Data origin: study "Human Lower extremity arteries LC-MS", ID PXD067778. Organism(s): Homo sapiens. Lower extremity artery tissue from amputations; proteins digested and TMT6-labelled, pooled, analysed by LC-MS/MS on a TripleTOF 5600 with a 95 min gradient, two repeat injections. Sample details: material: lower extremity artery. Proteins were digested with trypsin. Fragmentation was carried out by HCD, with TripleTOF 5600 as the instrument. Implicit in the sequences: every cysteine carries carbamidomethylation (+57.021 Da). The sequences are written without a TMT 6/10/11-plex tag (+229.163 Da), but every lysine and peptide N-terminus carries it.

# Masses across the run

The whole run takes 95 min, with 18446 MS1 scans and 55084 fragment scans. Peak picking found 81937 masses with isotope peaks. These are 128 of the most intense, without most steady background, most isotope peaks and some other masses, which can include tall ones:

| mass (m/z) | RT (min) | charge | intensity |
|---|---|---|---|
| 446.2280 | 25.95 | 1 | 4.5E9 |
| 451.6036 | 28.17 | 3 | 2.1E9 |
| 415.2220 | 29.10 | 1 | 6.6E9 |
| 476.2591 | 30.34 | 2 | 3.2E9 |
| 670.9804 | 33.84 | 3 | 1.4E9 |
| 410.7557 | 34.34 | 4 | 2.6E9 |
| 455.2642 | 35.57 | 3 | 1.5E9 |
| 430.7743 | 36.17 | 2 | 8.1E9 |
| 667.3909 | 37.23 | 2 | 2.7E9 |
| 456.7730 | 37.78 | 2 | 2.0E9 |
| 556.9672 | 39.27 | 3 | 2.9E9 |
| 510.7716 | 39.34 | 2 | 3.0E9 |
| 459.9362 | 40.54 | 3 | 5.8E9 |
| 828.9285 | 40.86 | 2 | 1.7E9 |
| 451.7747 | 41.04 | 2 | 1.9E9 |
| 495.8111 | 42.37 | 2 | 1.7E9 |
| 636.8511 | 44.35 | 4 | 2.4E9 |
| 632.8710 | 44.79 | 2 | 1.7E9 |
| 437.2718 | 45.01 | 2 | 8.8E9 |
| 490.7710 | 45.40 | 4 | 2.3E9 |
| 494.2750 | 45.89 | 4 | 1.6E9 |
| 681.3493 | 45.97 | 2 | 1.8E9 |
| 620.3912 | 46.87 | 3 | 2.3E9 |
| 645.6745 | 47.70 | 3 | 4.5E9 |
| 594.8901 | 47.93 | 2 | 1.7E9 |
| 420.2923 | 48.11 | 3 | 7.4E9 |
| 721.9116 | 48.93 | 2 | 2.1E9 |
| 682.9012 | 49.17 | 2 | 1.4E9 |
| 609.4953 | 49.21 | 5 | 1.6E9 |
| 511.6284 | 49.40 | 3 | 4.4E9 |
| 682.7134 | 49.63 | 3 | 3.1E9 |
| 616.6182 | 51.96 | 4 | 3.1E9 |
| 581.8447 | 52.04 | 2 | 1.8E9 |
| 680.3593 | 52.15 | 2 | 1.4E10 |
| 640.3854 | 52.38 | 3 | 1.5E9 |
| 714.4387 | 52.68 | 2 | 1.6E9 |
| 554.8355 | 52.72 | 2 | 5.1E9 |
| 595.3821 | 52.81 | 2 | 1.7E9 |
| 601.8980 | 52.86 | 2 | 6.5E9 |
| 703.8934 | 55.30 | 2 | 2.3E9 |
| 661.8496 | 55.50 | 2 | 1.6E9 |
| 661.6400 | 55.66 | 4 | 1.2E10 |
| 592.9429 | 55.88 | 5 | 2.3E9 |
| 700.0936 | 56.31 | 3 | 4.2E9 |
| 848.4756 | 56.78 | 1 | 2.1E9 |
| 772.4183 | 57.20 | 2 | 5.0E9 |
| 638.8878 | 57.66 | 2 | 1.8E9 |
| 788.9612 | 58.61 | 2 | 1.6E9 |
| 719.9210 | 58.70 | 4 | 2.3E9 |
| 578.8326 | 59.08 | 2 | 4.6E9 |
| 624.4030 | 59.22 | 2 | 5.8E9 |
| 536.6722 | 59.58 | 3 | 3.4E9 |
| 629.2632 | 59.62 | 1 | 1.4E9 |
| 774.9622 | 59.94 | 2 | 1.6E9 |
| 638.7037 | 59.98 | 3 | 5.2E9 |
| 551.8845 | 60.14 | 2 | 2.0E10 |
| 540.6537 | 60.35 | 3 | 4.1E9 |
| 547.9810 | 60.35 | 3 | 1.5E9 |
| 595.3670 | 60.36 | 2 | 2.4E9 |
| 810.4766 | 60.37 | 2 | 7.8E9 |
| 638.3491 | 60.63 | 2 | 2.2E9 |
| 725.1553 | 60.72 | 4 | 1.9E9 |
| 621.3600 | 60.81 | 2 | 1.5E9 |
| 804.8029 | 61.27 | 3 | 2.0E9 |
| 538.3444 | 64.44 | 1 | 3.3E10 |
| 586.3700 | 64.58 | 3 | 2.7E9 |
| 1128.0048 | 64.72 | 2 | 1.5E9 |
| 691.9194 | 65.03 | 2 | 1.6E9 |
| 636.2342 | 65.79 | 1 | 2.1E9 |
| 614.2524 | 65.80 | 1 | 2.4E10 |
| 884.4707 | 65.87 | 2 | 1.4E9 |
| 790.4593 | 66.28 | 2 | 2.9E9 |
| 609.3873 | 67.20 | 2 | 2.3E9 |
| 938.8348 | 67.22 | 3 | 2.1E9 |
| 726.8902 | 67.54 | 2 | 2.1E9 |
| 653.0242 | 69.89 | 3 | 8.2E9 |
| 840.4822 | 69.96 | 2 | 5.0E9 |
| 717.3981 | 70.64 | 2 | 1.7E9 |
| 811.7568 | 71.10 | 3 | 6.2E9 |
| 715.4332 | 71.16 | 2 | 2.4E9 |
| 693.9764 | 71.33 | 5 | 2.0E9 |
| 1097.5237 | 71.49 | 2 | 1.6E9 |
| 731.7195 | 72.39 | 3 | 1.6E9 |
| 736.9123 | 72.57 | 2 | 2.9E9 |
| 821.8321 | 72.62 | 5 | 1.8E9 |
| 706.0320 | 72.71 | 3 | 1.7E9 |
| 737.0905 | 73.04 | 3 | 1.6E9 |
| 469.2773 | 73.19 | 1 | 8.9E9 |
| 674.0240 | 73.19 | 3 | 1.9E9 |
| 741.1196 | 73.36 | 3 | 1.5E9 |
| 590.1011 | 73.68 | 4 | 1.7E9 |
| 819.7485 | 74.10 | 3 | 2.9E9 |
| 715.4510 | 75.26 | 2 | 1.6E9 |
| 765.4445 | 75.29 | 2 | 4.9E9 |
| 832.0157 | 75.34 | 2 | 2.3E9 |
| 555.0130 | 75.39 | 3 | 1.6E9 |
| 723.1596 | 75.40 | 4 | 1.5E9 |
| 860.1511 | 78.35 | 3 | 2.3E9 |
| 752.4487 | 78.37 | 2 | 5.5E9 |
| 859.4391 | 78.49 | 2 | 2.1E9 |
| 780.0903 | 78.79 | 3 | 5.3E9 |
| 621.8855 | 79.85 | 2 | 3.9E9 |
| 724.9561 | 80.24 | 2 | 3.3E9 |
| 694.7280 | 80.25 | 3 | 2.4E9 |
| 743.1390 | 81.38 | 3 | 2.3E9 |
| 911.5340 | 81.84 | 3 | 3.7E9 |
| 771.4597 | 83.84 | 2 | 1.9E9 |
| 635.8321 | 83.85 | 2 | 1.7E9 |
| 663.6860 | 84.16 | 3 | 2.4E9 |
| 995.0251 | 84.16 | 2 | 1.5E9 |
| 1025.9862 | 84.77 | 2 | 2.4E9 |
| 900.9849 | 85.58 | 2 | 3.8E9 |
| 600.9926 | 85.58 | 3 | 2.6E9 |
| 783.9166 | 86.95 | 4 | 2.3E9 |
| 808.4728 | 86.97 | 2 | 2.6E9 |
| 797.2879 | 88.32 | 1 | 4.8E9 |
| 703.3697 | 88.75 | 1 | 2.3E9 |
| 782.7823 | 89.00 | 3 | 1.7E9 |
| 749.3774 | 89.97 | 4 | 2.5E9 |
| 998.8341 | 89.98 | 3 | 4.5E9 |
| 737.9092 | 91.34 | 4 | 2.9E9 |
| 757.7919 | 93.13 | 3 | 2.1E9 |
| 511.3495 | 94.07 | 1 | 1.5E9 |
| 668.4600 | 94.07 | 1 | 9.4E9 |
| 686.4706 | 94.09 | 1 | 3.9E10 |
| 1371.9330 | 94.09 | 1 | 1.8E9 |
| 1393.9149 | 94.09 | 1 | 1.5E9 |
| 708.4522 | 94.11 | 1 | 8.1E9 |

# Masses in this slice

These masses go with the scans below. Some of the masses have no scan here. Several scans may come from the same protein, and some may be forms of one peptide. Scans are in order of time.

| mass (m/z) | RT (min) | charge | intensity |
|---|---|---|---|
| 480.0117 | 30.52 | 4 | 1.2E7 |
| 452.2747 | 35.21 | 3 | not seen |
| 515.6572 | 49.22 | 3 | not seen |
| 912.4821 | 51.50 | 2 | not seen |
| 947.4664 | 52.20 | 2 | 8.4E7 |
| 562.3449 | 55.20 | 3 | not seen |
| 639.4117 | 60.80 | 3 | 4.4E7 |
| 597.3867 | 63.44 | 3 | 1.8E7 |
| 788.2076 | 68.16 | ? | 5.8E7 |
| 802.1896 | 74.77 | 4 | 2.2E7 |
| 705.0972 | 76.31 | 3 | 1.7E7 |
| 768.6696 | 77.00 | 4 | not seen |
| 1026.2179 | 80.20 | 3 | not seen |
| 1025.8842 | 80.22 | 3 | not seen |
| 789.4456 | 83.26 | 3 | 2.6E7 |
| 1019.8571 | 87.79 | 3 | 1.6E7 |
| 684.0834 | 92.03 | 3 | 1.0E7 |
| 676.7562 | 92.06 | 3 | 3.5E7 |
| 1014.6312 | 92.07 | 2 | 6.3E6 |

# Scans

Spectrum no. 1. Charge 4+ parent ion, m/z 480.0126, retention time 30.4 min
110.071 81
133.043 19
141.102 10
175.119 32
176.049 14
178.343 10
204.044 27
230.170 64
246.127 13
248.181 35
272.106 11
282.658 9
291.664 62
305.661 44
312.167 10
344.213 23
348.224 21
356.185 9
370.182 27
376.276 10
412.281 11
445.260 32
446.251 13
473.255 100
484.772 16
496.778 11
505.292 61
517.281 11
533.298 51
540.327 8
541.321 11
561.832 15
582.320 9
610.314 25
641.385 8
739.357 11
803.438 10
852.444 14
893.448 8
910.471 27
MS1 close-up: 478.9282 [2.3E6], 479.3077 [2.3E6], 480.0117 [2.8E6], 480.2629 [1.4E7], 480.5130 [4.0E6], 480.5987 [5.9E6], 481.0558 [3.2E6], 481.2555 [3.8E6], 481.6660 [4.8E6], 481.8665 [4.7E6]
Top hit: NEHELPASDKYR
P(correct): 99%
Labelled peaks: 110.071: immonium H, 175.119: y1, 230.170: cleaved tag, 305.661: b3++, 344.213: b1, 348.224: y3++, 370.182: b4++, 445.260: a2, 473.255: b2, 484.772: y6++, 533.298: y7++, 582.320: a3, 610.314: b3, 739.357: b4, 852.444: b5

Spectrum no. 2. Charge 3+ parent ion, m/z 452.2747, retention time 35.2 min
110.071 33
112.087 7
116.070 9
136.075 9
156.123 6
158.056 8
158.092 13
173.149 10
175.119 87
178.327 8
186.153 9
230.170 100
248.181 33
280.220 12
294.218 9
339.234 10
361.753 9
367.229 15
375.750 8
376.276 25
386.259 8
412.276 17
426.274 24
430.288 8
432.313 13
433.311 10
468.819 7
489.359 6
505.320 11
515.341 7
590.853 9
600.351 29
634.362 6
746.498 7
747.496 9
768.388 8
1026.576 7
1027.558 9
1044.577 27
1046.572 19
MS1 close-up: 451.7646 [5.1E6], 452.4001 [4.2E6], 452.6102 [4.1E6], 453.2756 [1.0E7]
Top hit: KYTLTDR
P(correct): 98%
Labelled peaks: 112.087: immonium R-NH3, 136.075: immonium Y, 158.092: y1-NH3, 175.119: y1, 230.170: cleaved tag, 294.218: b1++, 375.750: b2++, 426.274: b3++, 590.853: b6++, 768.388: y6

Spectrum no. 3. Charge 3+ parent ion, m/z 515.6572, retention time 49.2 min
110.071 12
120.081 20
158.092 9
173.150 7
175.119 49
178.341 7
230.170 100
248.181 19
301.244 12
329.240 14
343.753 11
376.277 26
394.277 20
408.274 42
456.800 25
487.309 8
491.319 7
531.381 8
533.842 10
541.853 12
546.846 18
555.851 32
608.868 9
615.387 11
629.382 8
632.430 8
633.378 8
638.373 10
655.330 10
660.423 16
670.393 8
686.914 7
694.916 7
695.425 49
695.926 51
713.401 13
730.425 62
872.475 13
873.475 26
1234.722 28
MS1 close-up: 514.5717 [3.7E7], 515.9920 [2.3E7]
Top hit: VKEPPTFIR
P(correct): 99%
Labelled peaks: 120.081: immonium F, 158.092: y1-NH3, 175.119: y1, 230.170: cleaved tag, 301.244: a1, 329.240: b1, 343.753: b2++, 408.274: b3++, 456.800: b4++, 487.309: internal KE, 546.846: b6-H2O++, 555.851: b6++, 608.868: y8++, 629.382: b7++, 633.378: y5, 713.401: y6-NH3, 730.425: y6

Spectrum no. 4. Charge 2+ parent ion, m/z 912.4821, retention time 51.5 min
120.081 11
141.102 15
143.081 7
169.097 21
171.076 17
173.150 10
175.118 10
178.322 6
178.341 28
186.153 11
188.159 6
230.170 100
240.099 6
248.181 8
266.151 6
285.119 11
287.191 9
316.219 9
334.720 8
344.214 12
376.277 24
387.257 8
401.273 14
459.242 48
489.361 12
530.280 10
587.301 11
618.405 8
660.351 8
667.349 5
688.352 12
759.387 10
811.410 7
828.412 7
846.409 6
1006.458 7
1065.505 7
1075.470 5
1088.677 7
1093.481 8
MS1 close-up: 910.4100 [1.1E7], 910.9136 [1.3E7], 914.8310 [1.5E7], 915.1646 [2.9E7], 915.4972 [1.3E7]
Top hit: NDAGTASCSIELK
P(correct): 99%
Labelled peaks: 230.170: cleaved tag, 316.219: a1, 344.214: b1, 376.277: y1, 459.242: b2, 489.361: y2, 530.280: b3, 587.301: b4, 618.405: y3, 660.351: a5, 688.352: b5, 759.387: b6, 828.412: b7-H2O, 1006.458: b8, 1075.470: b9-H2O, 1093.481: b9

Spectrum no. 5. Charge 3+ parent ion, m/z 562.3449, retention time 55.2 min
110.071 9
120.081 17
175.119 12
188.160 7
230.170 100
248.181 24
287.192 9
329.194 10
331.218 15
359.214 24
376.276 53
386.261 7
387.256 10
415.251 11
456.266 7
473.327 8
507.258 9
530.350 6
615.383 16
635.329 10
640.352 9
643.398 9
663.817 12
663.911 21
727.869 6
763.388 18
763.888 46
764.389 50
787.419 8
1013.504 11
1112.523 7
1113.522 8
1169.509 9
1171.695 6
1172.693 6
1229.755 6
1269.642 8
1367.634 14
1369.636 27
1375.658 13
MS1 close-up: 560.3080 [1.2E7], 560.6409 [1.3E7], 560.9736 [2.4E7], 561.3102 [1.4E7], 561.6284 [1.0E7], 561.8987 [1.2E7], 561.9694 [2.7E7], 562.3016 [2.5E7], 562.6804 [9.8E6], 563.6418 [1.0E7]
Top hit: EPPSFLVKPGR
P(correct): 99%
Labelled peaks: 120.081: immonium F, 175.119: y1, 230.170: cleaved tag, 329.194: y3, 331.218: a1, 359.214: b1, 456.266: b2, 615.383: y9++, 640.352: b4, 663.911: y10++, 787.419: b5, 1229.755: y9

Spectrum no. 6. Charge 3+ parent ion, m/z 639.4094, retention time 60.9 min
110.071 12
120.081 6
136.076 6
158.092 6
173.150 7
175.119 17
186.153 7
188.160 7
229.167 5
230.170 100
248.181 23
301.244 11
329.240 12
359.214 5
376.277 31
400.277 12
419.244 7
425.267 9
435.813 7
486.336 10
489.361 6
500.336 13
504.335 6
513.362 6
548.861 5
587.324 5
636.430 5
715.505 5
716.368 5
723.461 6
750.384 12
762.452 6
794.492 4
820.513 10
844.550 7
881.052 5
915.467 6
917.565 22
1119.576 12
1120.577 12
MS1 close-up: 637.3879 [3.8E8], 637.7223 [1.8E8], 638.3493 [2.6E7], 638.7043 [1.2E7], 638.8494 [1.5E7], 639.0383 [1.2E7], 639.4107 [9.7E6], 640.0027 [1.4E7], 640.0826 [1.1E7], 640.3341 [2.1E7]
Top hit: VALKEPPSFIK
P(correct): 99%
Labelled peaks: 120.081: immonium F, 230.170: cleaved tag, 301.244: a1, 329.240: b1, 376.277: y1, 400.277: b2, 435.813: b4++, 489.361: y2, 500.336: b5++, 513.362: b3, 548.861: b6++, 636.430: y3, 723.461: y4, 794.492: y10++, 820.513: y5, 917.565: y6

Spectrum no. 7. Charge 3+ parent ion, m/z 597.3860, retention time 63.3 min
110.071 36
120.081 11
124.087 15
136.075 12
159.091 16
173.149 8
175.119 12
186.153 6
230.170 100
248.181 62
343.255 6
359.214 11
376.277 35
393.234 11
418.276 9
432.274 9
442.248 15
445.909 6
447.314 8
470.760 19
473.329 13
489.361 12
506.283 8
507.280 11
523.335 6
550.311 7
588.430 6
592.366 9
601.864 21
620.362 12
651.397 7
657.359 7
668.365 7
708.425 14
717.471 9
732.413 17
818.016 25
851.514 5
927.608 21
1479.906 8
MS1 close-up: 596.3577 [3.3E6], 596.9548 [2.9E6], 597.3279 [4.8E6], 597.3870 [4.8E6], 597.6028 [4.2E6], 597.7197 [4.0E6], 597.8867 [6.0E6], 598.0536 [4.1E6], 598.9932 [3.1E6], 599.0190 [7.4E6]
Top hit: EFKPIEVLK
P(correct): 99%
Labelled peaks: 120.081: immonium F, 230.170: cleaved tag, 359.214: b1, 376.277: y1, 432.274: b3++, 489.361: y2, 506.283: b2, 588.430: y3, 601.864: b6++, 651.397: b7++, 717.471: y4, 927.608: y6

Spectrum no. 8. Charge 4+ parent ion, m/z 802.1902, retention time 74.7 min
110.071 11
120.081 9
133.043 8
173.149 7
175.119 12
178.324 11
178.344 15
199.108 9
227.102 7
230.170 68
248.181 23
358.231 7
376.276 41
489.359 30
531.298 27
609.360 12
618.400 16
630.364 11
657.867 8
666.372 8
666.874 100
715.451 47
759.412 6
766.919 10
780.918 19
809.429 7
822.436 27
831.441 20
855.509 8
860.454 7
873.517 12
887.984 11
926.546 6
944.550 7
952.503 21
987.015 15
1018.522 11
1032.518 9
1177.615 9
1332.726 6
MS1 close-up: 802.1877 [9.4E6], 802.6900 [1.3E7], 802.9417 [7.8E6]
Top hit: SVDVTEKDPMTLECVVAGTPELK
P(correct): 99%
Labelled peaks: 133.043: immonium C(cam), 199.108: internal TP, 227.102: internal PE, 230.170: cleaved tag, 358.231: y4++, 376.276: y1, 489.359: y2, 531.298: b3, 609.360: b7++, 618.400: y3, 630.364: b4, 657.867: b8-H2O++, 666.874: b8++, 715.451: y4, 780.918: b10++, 822.436: b11-H2O++, 831.441: b11++, 855.509: y6-H2O, 860.454: b6, 873.517: y6, 887.984: b12++, 926.546: y7-H2O, 944.550: y7, 952.503: b13++, 1032.518: b14++, 1332.726: b8

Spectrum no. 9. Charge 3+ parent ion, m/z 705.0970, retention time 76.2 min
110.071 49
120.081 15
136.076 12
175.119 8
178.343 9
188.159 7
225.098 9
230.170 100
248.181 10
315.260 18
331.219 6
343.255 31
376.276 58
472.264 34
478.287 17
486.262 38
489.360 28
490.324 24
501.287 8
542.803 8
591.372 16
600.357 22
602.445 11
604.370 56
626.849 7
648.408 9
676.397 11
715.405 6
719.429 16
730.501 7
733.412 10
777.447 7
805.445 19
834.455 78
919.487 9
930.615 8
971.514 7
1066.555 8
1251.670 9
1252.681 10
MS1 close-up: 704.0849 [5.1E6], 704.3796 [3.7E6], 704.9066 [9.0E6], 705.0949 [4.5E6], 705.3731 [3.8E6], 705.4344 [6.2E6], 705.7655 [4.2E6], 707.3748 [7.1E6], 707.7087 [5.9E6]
Top hit: TFIQDHLVSLQILK
P(correct): 99%
Labelled peaks: 110.071: immonium H, 120.081: immonium F, 230.170: cleaved tag, 331.219: b1, 376.276: y1, 478.287: b2, 486.262: b6++, 489.360: y2, 542.803: b7++, 591.372: b3, 602.445: y3, 626.849: b9-H2O++, 719.429: b4, 730.501: y4, 834.455: b5, 930.615: y6, 971.514: b6, 1252.681: b9-H2O

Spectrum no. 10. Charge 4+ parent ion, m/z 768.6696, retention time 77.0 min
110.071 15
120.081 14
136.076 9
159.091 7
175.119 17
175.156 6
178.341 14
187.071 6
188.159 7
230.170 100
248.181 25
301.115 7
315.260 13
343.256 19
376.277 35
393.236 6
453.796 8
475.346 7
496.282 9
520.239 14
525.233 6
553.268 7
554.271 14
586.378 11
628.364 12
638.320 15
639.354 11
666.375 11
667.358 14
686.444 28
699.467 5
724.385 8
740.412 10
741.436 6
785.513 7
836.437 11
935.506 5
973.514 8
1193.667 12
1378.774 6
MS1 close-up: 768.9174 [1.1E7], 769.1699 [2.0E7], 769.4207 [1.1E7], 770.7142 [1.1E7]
Top hit: EPATITEEAVSIDVTQGDPATLQVK with an M+1 precursor
P(correct): 60%
Labelled peaks: 230.170: cleaved tag, 376.277: y1, 475.346: y2, 586.378: y3-NH3, 699.467: y4-NH3, 741.436: b5

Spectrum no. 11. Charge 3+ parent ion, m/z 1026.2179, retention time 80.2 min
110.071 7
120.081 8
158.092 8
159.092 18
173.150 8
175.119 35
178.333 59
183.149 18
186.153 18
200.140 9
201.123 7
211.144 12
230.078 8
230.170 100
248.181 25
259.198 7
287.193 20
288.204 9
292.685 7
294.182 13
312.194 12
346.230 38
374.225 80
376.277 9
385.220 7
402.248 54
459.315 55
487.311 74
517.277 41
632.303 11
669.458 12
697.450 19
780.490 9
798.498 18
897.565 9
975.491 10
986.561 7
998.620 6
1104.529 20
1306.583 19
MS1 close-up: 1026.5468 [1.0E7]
Top hit: GSLPITVTWLKDSDEITEDDNIR with an M+1 precursor
P(correct): 99%
Labelled peaks: 158.092: y1-NH3, 159.092: immonium W, 175.119: y1, 183.149: internal LP-CO, 201.123: internal SL, 211.144: internal LP, 230.078: internal DN, 230.170: cleaved tag, 259.198: a1, 287.193: b1, 288.204: y2, 294.182: internal PIT-H2O, 312.194: internal PIT, 346.230: a2, 374.225: b2, 385.220: y3-NH3, 402.248: y3, 459.315: a3, 487.311: b3, 517.277: y4, 632.303: y5, 669.458: a5, 697.450: b5, 780.490: b6-H2O, 798.498: b6, 897.565: b7, 975.491: y8, 986.561: b14++, 998.620: b8, 1104.529: y9, 1306.583: y11

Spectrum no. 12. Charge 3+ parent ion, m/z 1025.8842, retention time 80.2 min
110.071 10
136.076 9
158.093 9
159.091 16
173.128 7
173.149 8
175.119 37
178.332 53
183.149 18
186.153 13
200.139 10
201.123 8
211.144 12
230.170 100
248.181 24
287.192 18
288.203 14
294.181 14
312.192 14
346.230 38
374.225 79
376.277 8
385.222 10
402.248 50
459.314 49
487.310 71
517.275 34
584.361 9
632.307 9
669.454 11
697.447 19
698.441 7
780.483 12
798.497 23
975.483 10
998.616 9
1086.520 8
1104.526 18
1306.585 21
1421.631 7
Top hit: GSLPITVTWLKDSDEITEDDNIR
P(correct): 99%
Labelled peaks: 158.093: y1-NH3, 159.091: immonium W, 173.128: internal SL-CO, 175.119: y1, 183.149: internal LP-CO, 201.123: internal SL, 211.144: internal LP, 230.170: cleaved tag, 287.192: b1, 288.203: y2, 294.181: internal PIT-H2O, 312.192: internal PIT, 346.230: a2, 374.225: b2, 385.222: y3-NH3, 402.248: y3, 459.314: a3, 487.310: b3, 517.275: y4, 584.361: b4, 632.307: y5, 669.454: a5, 697.447: b5, 780.483: b6-H2O, 798.497: b6, 975.483: y8, 998.616: b8, 1086.520: y9-H2O, 1104.526: y9, 1306.585: y11, 1421.631: y12

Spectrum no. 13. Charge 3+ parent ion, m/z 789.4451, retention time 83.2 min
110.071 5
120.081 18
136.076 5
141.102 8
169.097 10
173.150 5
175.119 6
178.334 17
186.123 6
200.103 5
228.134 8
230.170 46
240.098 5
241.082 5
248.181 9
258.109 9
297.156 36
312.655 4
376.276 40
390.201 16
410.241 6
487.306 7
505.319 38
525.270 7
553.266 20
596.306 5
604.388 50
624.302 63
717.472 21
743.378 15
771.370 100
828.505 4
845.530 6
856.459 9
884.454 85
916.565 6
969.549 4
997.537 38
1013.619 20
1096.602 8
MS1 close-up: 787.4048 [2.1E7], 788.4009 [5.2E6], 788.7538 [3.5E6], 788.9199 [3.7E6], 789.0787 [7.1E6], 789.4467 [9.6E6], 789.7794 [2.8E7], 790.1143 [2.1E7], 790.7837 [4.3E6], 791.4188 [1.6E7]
Top hit: CYAFLLVQEPAQIVEK
P(correct): 99%
Labelled peaks: 120.081: immonium F, 136.076: immonium Y, 141.102: internal PA-CO, 169.097: internal PA, 200.103: internal AQ, 228.134: internal VQ, 230.170: cleaved tag, 240.098: internal QE-H2O, 258.109: internal QE, 297.156: internal PAQ, 376.276: y1, 390.201: b1, 410.241: internal PAQI, 487.306: y2-H2O, 505.319: y2, 525.270: a2, 553.266: b2, 596.306: a3, 604.388: y3, 624.302: b3, 717.472: y4, 743.378: a4, 771.370: b4, 828.505: y5-NH3, 845.530: y5, 856.459: a5, 884.454: b5, 916.565: y6, 969.549: a6, 997.537: b6, 1013.619: y7, 1096.602: b7

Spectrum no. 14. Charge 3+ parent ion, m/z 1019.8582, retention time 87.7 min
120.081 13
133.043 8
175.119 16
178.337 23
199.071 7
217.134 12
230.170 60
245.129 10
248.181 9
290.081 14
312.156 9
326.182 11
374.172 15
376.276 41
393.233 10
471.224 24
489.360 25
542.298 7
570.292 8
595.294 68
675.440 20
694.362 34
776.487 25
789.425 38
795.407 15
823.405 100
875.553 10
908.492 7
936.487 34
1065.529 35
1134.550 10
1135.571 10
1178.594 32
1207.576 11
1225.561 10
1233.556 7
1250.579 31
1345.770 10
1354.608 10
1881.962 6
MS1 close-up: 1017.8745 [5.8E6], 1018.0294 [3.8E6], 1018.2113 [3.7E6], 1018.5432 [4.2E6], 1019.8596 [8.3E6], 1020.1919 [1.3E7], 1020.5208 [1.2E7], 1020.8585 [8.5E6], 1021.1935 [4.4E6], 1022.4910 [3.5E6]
Top hit: YSDVELECEVTGTPPFEVTWLK
P(correct): 99%
Labelled peaks: 120.081: immonium F, 133.043: immonium C(cam), 217.134: internal PF-CO, 230.170: cleaved tag, 245.129: internal PF, 290.081: internal EC, 374.172: internal PFE, 376.276: y1, 393.233: b1, 471.224: internal PPFE, 489.360: y2, 570.292: internal PPFEV, 595.294: b3, 675.440: y3, 694.362: b4, 776.487: y4, 795.407: a5, 823.405: b5, 875.553: y5, 908.492: y14-NH3++, 936.487: b6, 1065.529: b7, 1225.561: b8, 1345.770: y9, 1354.608: b9

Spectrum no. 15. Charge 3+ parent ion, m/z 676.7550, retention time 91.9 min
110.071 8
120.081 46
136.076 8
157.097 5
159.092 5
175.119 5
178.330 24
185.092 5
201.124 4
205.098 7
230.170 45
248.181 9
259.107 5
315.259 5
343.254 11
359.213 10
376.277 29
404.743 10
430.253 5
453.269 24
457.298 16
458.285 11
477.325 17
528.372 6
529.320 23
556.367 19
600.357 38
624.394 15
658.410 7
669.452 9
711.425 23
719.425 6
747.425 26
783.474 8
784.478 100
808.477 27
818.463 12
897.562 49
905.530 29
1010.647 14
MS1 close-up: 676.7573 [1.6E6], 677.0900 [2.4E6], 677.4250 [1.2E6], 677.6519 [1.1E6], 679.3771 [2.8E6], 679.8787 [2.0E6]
Top hit: INVLDLIIPPSFTK
P(correct): 99%
Labelled peaks: 120.081: immonium F, 157.097: internal PS-CO, 185.092: internal PS, 230.170: cleaved tag, 315.259: a1, 343.254: b1, 376.277: y1, 404.743: y5++, 453.269: y6++, 457.298: b2, 477.325: y2, 528.372: a3, 556.367: b3, 624.394: y3, 669.452: b4, 711.425: y4, 784.478: b5, 808.477: y5, 897.562: b6, 905.530: y6, 1010.647: b7

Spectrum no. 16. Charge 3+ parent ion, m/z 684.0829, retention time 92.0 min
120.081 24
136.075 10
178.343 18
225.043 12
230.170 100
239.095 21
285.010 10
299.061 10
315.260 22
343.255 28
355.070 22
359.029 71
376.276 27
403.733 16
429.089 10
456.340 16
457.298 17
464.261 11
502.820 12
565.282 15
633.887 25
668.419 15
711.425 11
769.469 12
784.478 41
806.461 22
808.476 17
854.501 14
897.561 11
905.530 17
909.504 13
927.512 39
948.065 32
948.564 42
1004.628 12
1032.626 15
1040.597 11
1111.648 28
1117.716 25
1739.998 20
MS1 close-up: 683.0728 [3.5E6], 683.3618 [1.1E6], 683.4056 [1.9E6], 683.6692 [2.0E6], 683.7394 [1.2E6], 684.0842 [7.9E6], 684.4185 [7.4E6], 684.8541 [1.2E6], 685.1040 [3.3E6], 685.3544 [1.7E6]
Top hit: no confident match

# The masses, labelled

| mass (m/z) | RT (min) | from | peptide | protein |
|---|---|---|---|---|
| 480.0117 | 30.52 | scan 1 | NEHELPASDKYR | TTN |
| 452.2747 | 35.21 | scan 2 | KYTLTDR | TTN |
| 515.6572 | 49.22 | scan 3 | VKEPPTFIR | TTN |
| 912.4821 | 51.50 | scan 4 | NDAGTASCSIELK | TTN |
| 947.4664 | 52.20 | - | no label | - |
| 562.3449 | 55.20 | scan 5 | EPPSFLVKPGR | TTN |
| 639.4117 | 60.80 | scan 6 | VALKEPPSFIK | TTN |
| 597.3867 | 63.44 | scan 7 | EFKPIEVLK | TTN |
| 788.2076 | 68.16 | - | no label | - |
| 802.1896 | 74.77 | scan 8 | SVDVTEKDPMTLECVVAGTPELK | TTN |
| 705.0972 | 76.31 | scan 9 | TFIQDHLVSLQILK | TTN |
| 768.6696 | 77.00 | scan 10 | EPATITEEAVSIDVTQGDPATLQVK with an M+1 precursor (uncertain) | TTN, if the peptide is right |
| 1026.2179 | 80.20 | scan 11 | GSLPITVTWLKDSDEITEDDNIR with an M+1 precursor | TTN |
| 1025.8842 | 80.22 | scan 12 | GSLPITVTWLKDSDEITEDDNIR | TTN |
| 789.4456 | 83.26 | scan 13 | CYAFLLVQEPAQIVEK | TTN |
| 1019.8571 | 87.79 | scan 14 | YSDVELECEVTGTPPFEVTWLK | TTN |
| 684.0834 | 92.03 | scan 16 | no label | - |
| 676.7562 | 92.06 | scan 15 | INVLDLIIPPSFTK | TTN |
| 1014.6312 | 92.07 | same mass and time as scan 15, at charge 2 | INVLDLIIPPSFTK | TTN |

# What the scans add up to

- Scans 1, 2, 3, 4, 5, 6, 7, 8, 9, 11, 12, 13, 14 and 15: 13 peptides of Titin (TTN, Q8WZ42). These scans cover residues 5325-5333, 5368-5381, 5438-5460, 5593-5606, 5865-5886, 5896-5917, 5927-5933, 5969-5979, 6058-6073, 6076-6098, 6255-6265 and 6387-6398 of its 34350 residues. Scan 10 may belong here too.